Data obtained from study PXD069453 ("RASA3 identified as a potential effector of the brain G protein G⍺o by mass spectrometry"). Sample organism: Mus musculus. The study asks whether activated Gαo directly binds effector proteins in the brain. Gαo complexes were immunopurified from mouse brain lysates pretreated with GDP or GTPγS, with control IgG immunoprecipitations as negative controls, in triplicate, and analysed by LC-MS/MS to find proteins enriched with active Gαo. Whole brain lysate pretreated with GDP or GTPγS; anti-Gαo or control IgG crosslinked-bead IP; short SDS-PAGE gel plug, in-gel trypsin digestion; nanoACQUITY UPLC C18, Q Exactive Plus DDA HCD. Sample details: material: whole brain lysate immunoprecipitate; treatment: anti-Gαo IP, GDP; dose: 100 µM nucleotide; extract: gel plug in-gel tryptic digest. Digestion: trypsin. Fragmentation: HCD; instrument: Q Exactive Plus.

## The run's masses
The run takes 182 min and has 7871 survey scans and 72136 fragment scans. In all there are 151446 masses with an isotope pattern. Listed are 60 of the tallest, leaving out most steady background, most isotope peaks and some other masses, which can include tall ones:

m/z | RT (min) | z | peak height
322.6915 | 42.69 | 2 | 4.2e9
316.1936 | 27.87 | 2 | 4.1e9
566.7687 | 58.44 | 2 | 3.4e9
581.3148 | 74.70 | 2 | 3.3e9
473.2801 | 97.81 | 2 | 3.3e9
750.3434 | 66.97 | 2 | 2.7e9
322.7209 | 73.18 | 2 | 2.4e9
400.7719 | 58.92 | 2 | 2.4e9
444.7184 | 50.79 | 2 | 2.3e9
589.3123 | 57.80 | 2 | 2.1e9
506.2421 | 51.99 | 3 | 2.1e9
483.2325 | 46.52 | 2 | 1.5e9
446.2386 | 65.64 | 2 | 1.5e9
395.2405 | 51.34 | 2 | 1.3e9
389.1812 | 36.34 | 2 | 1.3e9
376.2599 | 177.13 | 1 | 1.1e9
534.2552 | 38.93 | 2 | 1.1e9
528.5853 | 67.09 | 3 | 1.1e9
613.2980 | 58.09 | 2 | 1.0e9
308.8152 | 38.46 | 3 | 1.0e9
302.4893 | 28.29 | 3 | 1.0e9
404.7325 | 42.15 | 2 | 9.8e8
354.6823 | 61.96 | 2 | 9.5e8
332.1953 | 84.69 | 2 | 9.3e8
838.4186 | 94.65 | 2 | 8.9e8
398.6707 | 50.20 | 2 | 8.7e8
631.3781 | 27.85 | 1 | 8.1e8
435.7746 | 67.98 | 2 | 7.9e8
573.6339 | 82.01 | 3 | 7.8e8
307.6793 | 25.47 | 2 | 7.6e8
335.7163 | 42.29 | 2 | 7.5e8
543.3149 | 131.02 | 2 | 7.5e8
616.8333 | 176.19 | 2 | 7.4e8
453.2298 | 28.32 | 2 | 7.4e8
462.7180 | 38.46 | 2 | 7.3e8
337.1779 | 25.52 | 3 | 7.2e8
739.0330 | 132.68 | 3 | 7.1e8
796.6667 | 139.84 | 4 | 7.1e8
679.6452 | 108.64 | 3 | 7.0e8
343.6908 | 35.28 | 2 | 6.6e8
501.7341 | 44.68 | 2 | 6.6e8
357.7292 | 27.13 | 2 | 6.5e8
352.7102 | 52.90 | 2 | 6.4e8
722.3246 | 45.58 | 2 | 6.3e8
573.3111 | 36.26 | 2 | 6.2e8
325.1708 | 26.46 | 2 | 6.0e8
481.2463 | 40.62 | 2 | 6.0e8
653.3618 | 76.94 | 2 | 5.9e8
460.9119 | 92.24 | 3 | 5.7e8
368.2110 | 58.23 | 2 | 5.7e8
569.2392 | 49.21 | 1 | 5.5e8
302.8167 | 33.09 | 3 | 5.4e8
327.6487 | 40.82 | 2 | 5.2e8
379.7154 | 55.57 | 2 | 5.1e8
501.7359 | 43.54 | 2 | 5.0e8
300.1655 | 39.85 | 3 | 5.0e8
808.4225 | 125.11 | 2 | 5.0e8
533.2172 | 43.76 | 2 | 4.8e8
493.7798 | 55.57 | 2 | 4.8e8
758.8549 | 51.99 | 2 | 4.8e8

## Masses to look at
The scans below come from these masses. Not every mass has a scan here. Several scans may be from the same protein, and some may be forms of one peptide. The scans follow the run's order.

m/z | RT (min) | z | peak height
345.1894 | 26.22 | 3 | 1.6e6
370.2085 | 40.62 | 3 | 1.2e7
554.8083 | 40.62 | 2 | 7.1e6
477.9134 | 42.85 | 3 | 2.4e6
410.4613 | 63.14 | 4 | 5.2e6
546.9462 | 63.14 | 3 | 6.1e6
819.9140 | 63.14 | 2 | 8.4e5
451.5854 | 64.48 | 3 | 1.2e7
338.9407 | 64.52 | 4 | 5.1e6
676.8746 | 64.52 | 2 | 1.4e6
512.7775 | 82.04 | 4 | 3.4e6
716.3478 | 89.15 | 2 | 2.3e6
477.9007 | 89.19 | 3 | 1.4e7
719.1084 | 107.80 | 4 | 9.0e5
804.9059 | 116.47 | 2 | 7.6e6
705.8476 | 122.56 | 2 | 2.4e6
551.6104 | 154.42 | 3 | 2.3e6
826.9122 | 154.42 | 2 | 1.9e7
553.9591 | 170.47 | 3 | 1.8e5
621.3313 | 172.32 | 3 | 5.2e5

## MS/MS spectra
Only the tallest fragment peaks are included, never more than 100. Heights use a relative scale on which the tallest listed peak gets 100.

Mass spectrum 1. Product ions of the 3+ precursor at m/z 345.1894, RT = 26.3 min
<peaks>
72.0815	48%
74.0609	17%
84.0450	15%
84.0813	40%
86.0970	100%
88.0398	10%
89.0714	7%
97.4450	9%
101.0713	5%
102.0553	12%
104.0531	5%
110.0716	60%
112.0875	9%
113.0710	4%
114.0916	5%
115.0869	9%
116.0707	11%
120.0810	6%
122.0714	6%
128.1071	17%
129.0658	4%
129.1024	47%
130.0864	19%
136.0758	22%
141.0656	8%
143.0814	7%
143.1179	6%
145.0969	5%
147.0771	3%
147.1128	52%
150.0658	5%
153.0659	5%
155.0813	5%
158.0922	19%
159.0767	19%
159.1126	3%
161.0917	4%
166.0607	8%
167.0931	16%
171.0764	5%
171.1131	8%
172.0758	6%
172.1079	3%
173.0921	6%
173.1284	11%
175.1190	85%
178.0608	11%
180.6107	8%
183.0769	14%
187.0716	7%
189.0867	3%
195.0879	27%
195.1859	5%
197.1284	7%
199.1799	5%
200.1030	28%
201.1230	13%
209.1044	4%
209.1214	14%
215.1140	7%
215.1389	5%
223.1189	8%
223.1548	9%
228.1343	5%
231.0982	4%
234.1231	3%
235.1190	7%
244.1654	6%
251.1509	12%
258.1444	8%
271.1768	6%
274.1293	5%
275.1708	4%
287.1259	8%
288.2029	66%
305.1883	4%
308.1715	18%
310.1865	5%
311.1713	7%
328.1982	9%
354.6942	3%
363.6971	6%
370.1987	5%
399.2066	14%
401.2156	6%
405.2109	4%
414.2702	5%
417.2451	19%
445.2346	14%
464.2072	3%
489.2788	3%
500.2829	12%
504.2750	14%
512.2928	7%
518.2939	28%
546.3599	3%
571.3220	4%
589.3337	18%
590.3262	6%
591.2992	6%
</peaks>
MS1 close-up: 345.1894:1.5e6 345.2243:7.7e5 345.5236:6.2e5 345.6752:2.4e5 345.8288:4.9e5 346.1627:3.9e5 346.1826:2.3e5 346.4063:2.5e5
Top candidate: GHIHATEIR
Est. probability: 99%
Source protein: Kalirin (Kalrn, A2CG49)
Fragment matches:
86.0970,imm L/I
175.1190,y1
288.2029,y2
110.0716,imm H
518.2939,y4
195.0879,b2
417.2451,y3
158.0922,y1-NH3
589.3337,y5
308.1715,b3
74.0609,imm T
167.0931,a2
84.0450,imm E-H2O
445.2346,b4
102.0553,imm E
500.2829,y4-H2O
112.0875,imm R-NH3
223.1189,b4^2+
271.1768,y2-NH3
363.6971,y6^2+
571.3220,y5-H2O
354.6942,y6-H2O^2+

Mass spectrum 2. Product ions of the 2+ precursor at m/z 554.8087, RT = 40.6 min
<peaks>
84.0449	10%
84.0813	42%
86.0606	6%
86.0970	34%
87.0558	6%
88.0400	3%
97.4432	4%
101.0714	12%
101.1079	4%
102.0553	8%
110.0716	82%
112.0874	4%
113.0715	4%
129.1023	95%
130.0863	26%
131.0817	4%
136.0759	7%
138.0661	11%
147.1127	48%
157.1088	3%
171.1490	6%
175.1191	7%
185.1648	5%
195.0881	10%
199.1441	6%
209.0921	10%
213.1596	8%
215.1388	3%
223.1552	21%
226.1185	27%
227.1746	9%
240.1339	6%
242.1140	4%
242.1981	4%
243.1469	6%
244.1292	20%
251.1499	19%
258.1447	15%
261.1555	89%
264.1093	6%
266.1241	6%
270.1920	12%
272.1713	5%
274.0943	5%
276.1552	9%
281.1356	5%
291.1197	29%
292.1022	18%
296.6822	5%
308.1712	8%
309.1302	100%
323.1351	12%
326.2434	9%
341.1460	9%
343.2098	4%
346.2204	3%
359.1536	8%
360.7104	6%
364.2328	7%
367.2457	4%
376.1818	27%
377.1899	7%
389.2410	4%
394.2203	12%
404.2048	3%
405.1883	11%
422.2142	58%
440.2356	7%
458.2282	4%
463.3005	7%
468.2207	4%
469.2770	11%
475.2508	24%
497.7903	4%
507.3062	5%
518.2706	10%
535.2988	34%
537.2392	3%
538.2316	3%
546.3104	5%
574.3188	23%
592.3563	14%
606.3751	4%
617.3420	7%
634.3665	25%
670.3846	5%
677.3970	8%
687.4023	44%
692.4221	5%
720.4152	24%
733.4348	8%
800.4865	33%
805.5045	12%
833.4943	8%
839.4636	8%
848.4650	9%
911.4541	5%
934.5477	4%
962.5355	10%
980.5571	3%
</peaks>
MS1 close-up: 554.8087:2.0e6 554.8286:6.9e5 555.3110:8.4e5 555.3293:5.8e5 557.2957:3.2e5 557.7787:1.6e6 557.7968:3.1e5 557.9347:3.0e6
Top candidate: NGHIIVVDNK
Est. probability: 99%
Source protein: Tripartite motif-containing protein 3 (Trim3, Q9R1R2) (or a close relative)
Fragment matches:
309.1302,b3
129.1023,y1-H2O
261.1555,y2
110.0716,imm H
422.2142,b4
147.1127,y1
687.4023,y6
84.0813,imm K-NH3
535.2988,b5
86.0970,imm L/I
800.4865,y7
291.1197,b3-H2O
376.1818,y3
130.0863,y1-NH3
634.3665,b6
475.2508,y4
574.3188,y5
223.1552,internal-HI-CO
244.1292,y2-NH3
251.1499,internal-HI
292.1022,b3-NH3
394.2203,a4
469.2770,y8^2+
405.1883,b4-NH3
518.2706,b5-NH3
195.0881,internal-GH
848.4650,b8
227.1746,internal-II
326.2434,internal-IIV
213.1596,internal-IV
359.1536,y3-NH3
308.1712,internal-GHI
733.4348,b7
364.2328,internal-HII
617.3420,b6-NH3
463.3005,internal-HIIV
87.0558,a1
171.1490,internal-VV-CO
199.1441,internal-VV
243.1469,y2-H2O
281.1356,a3
185.1648,internal-IV-CO
507.3062,a5
101.1079,imm K
497.7903,y9^2+
458.2282,y4-NH3
606.3751,a6
88.0400,imm D
404.2048,b4-H2O

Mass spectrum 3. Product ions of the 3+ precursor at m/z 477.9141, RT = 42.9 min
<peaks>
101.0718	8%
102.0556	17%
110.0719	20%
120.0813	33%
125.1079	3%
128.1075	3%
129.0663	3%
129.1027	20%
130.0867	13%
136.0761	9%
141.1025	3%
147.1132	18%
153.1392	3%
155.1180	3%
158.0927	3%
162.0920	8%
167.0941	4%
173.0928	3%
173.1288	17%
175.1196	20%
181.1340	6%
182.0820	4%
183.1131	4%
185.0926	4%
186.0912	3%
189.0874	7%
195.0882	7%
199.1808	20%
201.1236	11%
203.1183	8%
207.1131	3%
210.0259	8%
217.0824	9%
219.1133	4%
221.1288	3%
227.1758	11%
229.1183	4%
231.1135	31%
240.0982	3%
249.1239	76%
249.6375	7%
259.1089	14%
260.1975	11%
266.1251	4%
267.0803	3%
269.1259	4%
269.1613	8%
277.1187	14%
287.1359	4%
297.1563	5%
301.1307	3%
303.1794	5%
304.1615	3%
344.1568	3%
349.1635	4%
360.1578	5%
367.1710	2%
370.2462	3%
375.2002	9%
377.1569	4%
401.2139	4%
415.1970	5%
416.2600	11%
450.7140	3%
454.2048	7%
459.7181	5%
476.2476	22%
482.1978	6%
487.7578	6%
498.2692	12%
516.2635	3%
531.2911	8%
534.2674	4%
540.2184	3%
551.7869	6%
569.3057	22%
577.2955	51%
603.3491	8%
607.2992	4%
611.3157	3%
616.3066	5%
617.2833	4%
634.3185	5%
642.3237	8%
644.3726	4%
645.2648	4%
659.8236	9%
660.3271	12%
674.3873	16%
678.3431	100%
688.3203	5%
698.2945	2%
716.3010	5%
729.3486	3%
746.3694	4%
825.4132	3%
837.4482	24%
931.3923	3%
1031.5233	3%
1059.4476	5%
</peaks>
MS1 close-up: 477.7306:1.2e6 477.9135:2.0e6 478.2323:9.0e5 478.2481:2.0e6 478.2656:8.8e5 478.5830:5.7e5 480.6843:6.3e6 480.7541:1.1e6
Top candidate: LSEAGHYASQQIK
Est. probability: 99%
Source protein: Kalirin (Kalrn, A2CG49)
Fragment matches:
837.4482,y7
110.0719,imm H
129.1027,y1-H2O
147.1132,y1
173.1288,a2
102.0556,imm E
674.3873,y6
130.0867,y1-NH3
660.3271,y12^2+ M+1
260.1975,y2
201.1236,b2
659.8236,y12^2+
136.0761,imm Y
603.3491,y5
101.0718,imm Q
487.7578,y8^2+
551.7869,y10^2+
616.3066,y11^2+
415.1970,b8^2+
183.1131,b2-H2O
266.1251,internal-AGH
607.2992,y11-H2O^2+
287.1359,internal-ASQ
269.1259,internal-ASQ-H2O
1031.5233,y9
516.2635,y9^2+
370.2462,y3-H2O
344.1568,internal-SQQ

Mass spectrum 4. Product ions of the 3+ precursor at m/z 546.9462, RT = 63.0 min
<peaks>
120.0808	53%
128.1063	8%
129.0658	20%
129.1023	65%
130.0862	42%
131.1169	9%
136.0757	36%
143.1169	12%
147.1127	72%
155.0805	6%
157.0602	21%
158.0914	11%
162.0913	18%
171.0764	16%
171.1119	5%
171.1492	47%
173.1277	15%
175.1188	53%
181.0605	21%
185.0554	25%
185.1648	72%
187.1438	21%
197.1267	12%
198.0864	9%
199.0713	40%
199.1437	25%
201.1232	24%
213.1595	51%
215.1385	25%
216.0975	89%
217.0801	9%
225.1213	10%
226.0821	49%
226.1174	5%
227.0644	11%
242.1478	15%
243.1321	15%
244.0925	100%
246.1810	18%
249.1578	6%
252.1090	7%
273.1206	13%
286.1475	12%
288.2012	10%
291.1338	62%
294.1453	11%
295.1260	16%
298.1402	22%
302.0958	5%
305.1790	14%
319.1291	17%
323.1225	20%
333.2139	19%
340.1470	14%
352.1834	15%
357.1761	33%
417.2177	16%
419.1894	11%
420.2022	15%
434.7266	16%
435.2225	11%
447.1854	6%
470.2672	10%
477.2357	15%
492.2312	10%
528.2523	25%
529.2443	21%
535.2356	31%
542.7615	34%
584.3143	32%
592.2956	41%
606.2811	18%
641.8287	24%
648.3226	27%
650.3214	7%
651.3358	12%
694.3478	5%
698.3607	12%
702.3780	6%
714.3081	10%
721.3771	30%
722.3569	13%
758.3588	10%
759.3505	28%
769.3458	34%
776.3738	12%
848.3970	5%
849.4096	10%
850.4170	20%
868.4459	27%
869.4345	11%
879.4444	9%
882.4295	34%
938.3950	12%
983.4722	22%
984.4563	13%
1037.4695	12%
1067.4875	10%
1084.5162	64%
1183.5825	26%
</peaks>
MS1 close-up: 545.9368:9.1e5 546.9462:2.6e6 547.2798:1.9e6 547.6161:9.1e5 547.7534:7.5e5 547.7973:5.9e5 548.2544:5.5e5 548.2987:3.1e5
Top candidate: NEIVVTDFHNHSVK
Est. probability: 99%
Source protein: Tripartite motif-containing protein 3 (Trim3, Q9R1R2)
Fragment matches:
244.0925,b2
216.0975,a2
185.1648,internal-IV-CO
147.1127,y1
129.1023,y1-H2O
1084.5162,y9
120.0808,imm F
213.1595,internal-IV
226.0821,b2-H2O
171.1492,internal-VV-CO
130.0862,y1-NH3
592.2956,y10^2+
199.0713,internal-TD-H2O
542.7615,y9^2+
357.1761,b3
584.3143,y5
721.3771,y6
868.4459,y7
1183.5825,y10
215.1385,internal-EI-CO
199.1437,internal-VV
201.1232,internal-VT
641.8287,y11^2+
983.4722,y8
333.2139,y3
246.1810,y2
434.7266,y7^2+
243.1321,internal-EI
173.1277,internal-VT-CO
352.1834,y6-H2O^2+
340.1470,b3-NH3
227.0644,b2-NH3
1067.4875,y9-NH3
470.2672,y4
225.1213,internal-EI-H2O
217.0801,internal-TD
252.1090,internal-HN

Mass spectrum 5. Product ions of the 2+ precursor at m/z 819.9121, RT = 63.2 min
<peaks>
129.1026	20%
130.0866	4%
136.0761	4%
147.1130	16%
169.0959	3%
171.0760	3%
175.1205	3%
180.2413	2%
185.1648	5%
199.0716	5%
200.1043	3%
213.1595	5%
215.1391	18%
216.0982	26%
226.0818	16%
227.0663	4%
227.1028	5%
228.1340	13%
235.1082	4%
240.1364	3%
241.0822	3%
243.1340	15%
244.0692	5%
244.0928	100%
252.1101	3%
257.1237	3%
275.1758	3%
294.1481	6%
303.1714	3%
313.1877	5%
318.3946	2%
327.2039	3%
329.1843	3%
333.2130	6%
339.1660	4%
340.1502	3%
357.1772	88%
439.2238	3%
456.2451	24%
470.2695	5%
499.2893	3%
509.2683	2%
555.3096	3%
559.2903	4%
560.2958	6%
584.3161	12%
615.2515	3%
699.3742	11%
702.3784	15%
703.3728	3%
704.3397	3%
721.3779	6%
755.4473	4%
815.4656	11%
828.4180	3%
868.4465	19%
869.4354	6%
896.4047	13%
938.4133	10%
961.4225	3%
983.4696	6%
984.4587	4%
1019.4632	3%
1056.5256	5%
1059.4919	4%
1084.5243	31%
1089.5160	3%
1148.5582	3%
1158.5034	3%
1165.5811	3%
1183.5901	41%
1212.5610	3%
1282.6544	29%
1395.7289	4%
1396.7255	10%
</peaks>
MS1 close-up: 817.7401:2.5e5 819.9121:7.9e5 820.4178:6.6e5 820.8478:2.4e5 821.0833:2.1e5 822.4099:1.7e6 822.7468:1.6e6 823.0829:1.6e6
Same neutral mass as scan 4, in a different charge state and at about the same time. Shared peaks include that scan's y3, y4, y5, y6, y7, y8, y9 and y10.
Top candidate: NEIVVTDFHNHSVK
Est. probability: 99%
Source protein: Tripartite motif-containing protein 3 (Trim3, Q9R1R2)
Fragment matches:
244.0928,b2
357.1772,b3
1183.5901,y10
1084.5243,y9
1282.6544,y11
216.0982,a2
456.2451,b4
129.1026,y1-H2O
868.4465,y7
215.1391,internal-EI-CO
226.0818,b2-H2O
147.1130,y1
243.1340,internal-EI
584.3161,y5
983.4696,y8
333.2130,y3
721.3779,y6
213.1595,internal-IV
185.1648,internal-IV-CO
470.2695,y4
339.1660,b3-H2O
130.0866,y1-NH3
1395.7289,y12
227.0663,b2-NH3
1165.5811,y10-H2O
340.1502,b3-NH3
252.1101,internal-HN
439.2238,b4-NH3
329.1843,a3
555.3096,b5

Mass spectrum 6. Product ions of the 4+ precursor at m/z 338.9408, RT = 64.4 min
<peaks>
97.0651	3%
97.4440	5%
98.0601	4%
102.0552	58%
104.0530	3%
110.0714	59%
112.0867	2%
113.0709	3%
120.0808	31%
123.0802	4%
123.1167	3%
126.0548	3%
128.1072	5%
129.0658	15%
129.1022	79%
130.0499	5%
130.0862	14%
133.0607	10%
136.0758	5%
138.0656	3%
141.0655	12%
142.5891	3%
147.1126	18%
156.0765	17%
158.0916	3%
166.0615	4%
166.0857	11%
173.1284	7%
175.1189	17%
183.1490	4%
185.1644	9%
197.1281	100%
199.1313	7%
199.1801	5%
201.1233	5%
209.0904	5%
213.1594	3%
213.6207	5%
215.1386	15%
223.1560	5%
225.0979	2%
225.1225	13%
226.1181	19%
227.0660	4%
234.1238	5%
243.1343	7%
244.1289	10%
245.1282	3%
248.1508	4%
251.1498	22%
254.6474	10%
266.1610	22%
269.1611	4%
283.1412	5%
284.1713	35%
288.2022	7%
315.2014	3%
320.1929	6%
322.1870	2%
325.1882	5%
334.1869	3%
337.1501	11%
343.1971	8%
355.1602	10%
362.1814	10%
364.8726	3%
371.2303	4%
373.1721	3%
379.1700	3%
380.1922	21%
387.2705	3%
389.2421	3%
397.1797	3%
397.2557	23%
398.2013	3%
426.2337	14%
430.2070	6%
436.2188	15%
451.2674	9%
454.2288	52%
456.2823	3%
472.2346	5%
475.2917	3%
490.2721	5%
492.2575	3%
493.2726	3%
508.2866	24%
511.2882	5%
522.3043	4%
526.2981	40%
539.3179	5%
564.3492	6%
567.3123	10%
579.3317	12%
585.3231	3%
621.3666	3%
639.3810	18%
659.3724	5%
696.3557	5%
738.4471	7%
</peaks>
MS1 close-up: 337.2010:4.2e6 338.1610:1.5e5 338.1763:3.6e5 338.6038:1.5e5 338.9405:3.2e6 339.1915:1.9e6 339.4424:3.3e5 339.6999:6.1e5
Top candidate: ELEDKVIELHK
Est. probability: 99%
Source protein: Band 4.1-like protein 3 (Epb41l3, Q9WV92)
Fragment matches:
129.1022,y1-H2O
110.0714,imm H
102.0552,a1
526.2981,y4
284.1713,y2
508.2866,y4-H2O
397.2557,y3
266.1610,y2-H2O
380.1922,internal-ELH
639.3810,y5
147.1126,y1
215.1386,a2
130.0862,y1-NH3
225.1225,b2-H2O
355.1602,internal-EDK-H2O
362.1814,internal-ELH-H2O
254.6474,y4-H2O^2+
343.1971,internal-DKV
243.1343,b2
199.1313,y3^2+
738.4471,y6
320.1929,y5^2+
696.3557,b6-H2O
373.1721,internal-EDK
493.2726,internal-IELH
142.5891,y2^2+
621.3666,y5-H2O
456.2823,internal-DKVI

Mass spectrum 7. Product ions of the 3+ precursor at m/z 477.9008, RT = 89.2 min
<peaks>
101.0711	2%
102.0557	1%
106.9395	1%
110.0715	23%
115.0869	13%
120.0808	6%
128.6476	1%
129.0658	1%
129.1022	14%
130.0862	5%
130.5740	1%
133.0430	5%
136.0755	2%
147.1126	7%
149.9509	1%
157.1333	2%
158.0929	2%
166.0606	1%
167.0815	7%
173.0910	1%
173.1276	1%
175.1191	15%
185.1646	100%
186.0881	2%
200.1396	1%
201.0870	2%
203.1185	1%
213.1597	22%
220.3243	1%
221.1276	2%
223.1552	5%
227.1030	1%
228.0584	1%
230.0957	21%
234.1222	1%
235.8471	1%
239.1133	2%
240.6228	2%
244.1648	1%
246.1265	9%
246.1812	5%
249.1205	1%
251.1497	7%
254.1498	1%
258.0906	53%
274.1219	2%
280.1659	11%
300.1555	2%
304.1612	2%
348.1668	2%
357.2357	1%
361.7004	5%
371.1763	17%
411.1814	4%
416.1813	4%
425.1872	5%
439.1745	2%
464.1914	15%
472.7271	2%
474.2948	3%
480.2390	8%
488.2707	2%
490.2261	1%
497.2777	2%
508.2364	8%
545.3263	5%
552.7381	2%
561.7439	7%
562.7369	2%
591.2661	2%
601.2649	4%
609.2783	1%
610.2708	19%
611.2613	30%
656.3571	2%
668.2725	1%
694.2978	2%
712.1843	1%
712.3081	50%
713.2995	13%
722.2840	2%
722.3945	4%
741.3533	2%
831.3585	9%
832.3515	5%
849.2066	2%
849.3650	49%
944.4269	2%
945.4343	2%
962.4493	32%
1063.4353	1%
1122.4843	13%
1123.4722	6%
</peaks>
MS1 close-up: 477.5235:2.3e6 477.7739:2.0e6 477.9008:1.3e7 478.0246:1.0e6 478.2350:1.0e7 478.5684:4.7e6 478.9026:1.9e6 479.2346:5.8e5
Top candidate: VLPC(+57.02)LHTFC(+57.02)ER
Est. probability: 99%
Source protein: Tripartite motif-containing protein 3 (Trim3, Q9R1R2) (or a close relative)
Fragment matches:
185.1646,a2
258.0906,internal-PC(+57.02)
712.3081,y5
849.3650,y6
962.4493,y7
611.2613,y4
110.0715,imm H
213.1597,b2
230.0957,internal-PC(+57.02)-CO
610.2708,y9^2+
371.1763,internal-LPC(+57.02)
175.1191,y1
464.1914,y3
1122.4843,y8
246.1265,internal-C(+57.02)L-CO
831.3585,y6-H2O
508.2364,internal-PC(+57.02)LH
251.1497,internal-LH
561.7439,y8^2+
120.0808,imm F
425.1872,y6^2+
133.0430,imm C(cam)
223.1552,internal-LH-CO
416.1813,y6-H2O^2+
411.1814,internal-C(+57.02)LH
601.2649,y9-H2O^2+
304.1612,y2
239.1133,internal-HT
552.7381,y8-H2O^2+
694.2978,y5-H2O
274.1219,internal-C(+57.02)L
158.0929,y1-NH3
472.7271,y7-H2O^2+
609.2783,internal-PC(+57.02)LHT
102.0557,imm E

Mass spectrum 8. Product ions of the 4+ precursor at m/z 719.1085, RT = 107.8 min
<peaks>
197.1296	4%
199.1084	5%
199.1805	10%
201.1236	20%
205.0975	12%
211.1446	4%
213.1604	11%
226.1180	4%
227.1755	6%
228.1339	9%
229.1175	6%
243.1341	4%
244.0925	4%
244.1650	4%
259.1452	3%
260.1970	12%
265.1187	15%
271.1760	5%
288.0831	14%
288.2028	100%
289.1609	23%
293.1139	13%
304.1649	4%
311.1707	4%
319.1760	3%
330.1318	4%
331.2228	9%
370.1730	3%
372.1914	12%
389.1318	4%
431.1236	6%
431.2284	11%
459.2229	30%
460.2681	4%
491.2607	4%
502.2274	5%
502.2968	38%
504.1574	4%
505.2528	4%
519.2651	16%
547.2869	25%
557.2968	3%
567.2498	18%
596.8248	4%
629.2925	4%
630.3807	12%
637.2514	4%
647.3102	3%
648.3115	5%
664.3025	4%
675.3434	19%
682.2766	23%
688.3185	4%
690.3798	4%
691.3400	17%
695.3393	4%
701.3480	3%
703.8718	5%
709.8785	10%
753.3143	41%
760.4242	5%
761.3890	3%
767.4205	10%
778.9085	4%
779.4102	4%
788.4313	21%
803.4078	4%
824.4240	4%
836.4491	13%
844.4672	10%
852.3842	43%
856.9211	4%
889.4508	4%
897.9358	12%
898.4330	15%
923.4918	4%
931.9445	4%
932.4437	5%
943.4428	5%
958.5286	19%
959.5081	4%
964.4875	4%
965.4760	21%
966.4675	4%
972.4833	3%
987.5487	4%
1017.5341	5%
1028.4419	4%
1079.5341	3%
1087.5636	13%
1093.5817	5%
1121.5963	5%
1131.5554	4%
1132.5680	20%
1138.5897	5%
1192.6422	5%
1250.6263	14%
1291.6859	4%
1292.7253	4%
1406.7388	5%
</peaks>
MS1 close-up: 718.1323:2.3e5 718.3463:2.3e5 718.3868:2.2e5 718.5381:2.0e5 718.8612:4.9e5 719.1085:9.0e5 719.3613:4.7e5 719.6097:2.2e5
Top candidate: SPGQLQRPTGVAVDTN(+0.98)GDIIVADYDNR with an M+1 precursor
Est. probability: 90%
Source protein: Tripartite motif-containing protein 3 (Trim3, Q9R1R2)
Fragment matches:
852.3842,y7
753.3143,y6
682.2766,y5
289.1609,y2
965.4760,y8
567.2498,y4
898.4330,b18^2+ M+1
288.0831,internal-N(+0.98)GD
1087.5636,b22-NH3^2+
897.9358,b18^2+
767.4205,b7
228.1339,internal-GVA
1192.6422,b12
1121.5963,b11
1406.7388,b14
703.8718,b14^2+
389.1318,internal-DTN(+0.98)G
596.8248,b12^2+
1131.5554,y21^2+
803.4078,b16-NH3^2+
370.1730,b4

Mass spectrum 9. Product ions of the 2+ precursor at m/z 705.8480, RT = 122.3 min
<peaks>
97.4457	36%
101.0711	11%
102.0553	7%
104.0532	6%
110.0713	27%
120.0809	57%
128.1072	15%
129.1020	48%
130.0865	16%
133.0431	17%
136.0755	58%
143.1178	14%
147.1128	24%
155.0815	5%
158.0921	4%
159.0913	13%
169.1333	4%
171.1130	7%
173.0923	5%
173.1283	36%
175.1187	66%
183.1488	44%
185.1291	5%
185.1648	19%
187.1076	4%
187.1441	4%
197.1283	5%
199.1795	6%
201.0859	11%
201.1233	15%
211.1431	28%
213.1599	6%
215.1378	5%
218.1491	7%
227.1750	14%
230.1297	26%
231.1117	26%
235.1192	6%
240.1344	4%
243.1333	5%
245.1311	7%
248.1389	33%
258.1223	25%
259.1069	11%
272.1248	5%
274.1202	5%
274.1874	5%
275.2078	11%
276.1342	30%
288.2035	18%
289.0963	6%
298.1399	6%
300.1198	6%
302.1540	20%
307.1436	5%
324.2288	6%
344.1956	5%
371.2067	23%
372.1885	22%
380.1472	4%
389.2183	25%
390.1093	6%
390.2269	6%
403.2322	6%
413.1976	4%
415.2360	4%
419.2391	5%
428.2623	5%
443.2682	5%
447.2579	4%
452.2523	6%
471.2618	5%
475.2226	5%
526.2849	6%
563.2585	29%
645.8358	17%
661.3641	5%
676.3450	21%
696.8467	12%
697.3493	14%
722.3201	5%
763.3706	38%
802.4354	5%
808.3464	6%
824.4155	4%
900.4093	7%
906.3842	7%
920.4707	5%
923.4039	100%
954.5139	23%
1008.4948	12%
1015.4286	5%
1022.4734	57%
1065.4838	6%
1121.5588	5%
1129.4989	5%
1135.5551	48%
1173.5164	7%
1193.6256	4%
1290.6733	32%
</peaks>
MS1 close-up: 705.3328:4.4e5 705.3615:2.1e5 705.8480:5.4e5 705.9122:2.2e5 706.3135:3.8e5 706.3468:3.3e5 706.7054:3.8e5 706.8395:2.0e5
Top candidate: QFLVC(+57.02)SIC(+57.02)LDR
Est. probability: 99%
Source protein: Tripartite motif-containing protein 3 (Trim3, Q9R1R2)
Fragment matches:
923.4039,y7
175.1187,y1
120.0809,imm F
1022.4734,y8
1135.5551,y9
763.3706,y6
173.1283,internal-SI-CO
248.1389,a2
276.1342,b2
563.2585,y4
389.2183,b3
258.1223,b2-H2O
371.2067,b3-H2O
372.1885,b3-NH3
676.3450,y5
185.1648,internal-LV-CO
133.0431,imm C(cam)
201.1233,internal-SI
697.3493,parent-H2O^2+ M+1
696.8467,parent-H2O^2+
259.1069,b2-NH3
101.0711,a1
906.3842,y7-NH3
213.1599,internal-LV
403.2322,y3
1121.5588,b9
274.1202,internal-IC(+57.02)
471.2618,b4-NH3
158.0921,y1-NH3

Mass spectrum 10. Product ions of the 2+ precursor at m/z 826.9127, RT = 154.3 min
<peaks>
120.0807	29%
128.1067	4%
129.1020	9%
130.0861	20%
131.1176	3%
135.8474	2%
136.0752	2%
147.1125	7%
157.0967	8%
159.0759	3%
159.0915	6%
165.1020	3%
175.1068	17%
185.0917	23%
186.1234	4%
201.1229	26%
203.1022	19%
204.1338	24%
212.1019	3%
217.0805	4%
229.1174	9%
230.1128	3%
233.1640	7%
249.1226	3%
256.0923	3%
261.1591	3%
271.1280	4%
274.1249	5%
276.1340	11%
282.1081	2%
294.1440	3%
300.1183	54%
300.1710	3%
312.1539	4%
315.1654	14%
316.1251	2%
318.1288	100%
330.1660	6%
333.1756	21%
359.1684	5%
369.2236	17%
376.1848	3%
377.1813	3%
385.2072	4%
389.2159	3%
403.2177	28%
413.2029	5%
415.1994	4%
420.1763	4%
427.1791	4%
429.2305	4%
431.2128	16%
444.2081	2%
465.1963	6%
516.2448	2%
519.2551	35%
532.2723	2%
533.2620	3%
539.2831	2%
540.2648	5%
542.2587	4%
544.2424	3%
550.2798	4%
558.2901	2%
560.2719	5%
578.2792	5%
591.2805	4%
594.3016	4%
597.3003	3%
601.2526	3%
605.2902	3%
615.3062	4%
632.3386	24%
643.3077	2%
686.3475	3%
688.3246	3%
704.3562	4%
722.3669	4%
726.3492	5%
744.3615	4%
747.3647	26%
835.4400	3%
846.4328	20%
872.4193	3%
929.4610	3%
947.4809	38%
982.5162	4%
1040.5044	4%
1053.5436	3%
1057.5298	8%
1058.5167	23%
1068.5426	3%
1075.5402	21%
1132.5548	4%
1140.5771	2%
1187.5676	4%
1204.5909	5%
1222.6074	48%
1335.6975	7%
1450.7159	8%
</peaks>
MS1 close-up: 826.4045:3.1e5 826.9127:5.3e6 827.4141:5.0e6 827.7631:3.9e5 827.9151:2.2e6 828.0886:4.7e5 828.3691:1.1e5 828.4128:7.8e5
Top candidate: TTDIFQTVDLWEGK
Est. probability: 99%
Source protein: Transgelin-3 (Tagln3, Q9R1Q8) (or a close relative)
Fragment matches:
318.1288,b3
300.1183,b3-H2O
1222.6074,y10
947.4809,y8
519.2551,y4
120.0807,imm F
403.2177,a4
201.1229,internal-TV
747.3647,y6
632.3386,y5
204.1338,y2
185.0917,b2-H2O
1058.5167,y9-NH3
333.1756,y3
1075.5402,y9
846.4328,y7
130.0861,y1-NH3
203.1022,b2
175.1068,a2
431.2128,b4
315.1654,y3-H2O
276.1340,internal-FQ
129.1020,y1-H2O
229.1174,internal-DI
1057.5298,y9-H2O
1450.7159,y12
147.1125,y1
233.1640,internal-IF-CO
1335.6975,y11
159.0915,imm W
330.1660,internal-TDI
1204.5909,y10-H2O
413.2029,b4-H2O
578.2792,b5
359.1684,internal-FQT-H2O
560.2719,b5-H2O
429.2305,internal-TVDL
217.0805,internal-TD
615.3062,y5-NH3
415.1994,internal-DLW
312.1539,internal-TDI-H2O
186.1234,y2-H2O
376.1848,internal-DIF
389.2159,internal-IFQ
377.1813,internal-FQT
688.3246,b6-H2O
212.1019,internal-QT-H2O
261.1591,internal-IF
300.1710,internal-LW
544.2424,internal-DLWE
230.1128,internal-QT
444.2081,internal-QTVD

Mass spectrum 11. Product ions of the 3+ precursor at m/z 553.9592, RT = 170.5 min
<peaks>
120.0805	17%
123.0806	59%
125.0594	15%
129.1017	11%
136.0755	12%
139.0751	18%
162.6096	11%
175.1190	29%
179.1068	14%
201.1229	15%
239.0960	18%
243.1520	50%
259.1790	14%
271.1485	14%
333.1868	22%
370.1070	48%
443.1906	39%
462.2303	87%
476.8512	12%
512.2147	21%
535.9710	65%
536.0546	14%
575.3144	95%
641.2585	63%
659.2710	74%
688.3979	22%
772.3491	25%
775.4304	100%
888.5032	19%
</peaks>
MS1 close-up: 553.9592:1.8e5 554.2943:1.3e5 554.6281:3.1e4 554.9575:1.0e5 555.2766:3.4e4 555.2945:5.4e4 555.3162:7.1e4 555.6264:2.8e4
Top candidate: (+26.02)-LMDGSEILSLLESAR
Est. probability: 85%
Runners-up: anything else (confidence 15%)
Source protein: Band 4.1-like protein 3 (Epb41l3, Q9WV92)
Fragment matches:
775.4304,y7
575.3144,y5
462.2303,y4
659.2710,b6
641.2585,b6-H2O
243.1520,a2
443.1906,b4
175.1190,y1
772.3491,b7
688.3979,y6
333.1868,y3
512.2147,b5-H2O
201.1229,internal-LS
271.1485,b2

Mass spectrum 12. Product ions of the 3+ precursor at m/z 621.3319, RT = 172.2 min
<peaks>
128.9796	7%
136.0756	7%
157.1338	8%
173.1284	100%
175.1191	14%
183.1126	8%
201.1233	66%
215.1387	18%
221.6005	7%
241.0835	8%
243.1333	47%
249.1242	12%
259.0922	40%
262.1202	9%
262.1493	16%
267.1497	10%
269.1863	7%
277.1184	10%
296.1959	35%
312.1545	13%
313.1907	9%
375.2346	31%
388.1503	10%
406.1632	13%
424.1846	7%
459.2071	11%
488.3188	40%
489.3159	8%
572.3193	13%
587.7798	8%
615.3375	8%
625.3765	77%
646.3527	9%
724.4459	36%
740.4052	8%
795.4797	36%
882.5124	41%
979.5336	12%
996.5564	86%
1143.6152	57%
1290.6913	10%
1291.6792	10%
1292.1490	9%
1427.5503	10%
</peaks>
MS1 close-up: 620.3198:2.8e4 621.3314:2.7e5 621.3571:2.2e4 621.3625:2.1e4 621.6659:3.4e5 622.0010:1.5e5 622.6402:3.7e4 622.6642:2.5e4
Top candidate: LSLEEFFNSAVHLLSR
Est. probability: 99%
Source protein: Kalirin (Kalrn, A2CG49)
Fragment matches:
173.1284,a2
996.5564,y9
625.3765,y5
201.1233,b2
1143.6152,y10
243.1333,internal-LE
882.5124,y8
488.3188,y4
259.0922,internal-EE
724.4459,y6
795.4797,y7
296.1959,b3-H2O
375.2346,y3
215.1387,internal-LE-CO
262.1493,y2
175.1191,y1
572.3193,y10^2+
406.1632,internal-EEF
249.1242,internal-EF-CO
979.5336,y9-NH3
459.2071,internal-SLEE
388.1503,internal-EEF-H2O
1290.6913,y11
277.1184,internal-EF
313.1907,y5^2+
262.1202,internal-FN
183.1126,b2-H2O
241.0835,internal-EE-H2O
424.1846,internal-EFF

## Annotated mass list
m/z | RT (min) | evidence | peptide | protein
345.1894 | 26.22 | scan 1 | GHIHATEIR | Kalrn
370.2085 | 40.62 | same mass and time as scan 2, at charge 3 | NGHIIVVDNK | Trim3 (or a close relative)
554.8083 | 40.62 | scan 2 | NGHIIVVDNK | Trim3 (or a close relative)
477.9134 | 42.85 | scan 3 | LSEAGHYASQQIK | Kalrn
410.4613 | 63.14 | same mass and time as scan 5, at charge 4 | NEIVVTDFHNHSVK | Trim3
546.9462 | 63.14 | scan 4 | NEIVVTDFHNHSVK | Trim3
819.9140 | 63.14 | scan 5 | NEIVVTDFHNHSVK | Trim3
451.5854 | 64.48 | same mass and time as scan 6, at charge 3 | ELEDKVIELHK | Epb41l3
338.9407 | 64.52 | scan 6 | ELEDKVIELHK | Epb41l3
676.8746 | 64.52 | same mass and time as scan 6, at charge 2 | ELEDKVIELHK | Epb41l3
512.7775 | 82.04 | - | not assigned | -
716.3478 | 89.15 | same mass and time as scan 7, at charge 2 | VLPC(+57.02)LHTFC(+57.02)ER | Trim3 (or a close relative)
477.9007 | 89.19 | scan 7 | VLPC(+57.02)LHTFC(+57.02)ER | Trim3 (or a close relative)
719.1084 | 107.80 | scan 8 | SPGQLQRPTGVAVDTN(+0.98)GDIIVADYDNR with an M+1 precursor | Trim3
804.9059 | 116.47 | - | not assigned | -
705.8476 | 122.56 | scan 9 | QFLVC(+57.02)SIC(+57.02)LDR | Trim3
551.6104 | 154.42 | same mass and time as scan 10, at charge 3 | TTDIFQTVDLWEGK | Tagln3 (or a close relative)
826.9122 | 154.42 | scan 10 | TTDIFQTVDLWEGK | Tagln3 (or a close relative)
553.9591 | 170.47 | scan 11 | (+26.02)-LMDGSEILSLLESAR | Epb41l3
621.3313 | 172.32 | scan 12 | LSLEEFFNSAVHLLSR | Kalrn

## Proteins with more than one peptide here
- Scans 1, 3 and 12: 3 peptides of Kalirin (Kalrn, A2CG49). These scans cover residues 170-185, 360-372 and 1175-1183 of its 2964 residues.
- Scans 2, 4, 5, 7, 8 and 9: 5 peptides of Tripartite motif-containing protein 3 (Trim3, Q9R1R2). These scans cover residues 18-28, 34-44, 529-555, 586-595 and 634-647 of its 744 residues. 2 of the peptides could also come from a close relative.
- Scans 6 and 11: 2 peptides of Band 4.1-like protein 3 (Epb41l3, Q9WV92). These scans cover residues 270-280 and 631-645 of its 929 residues.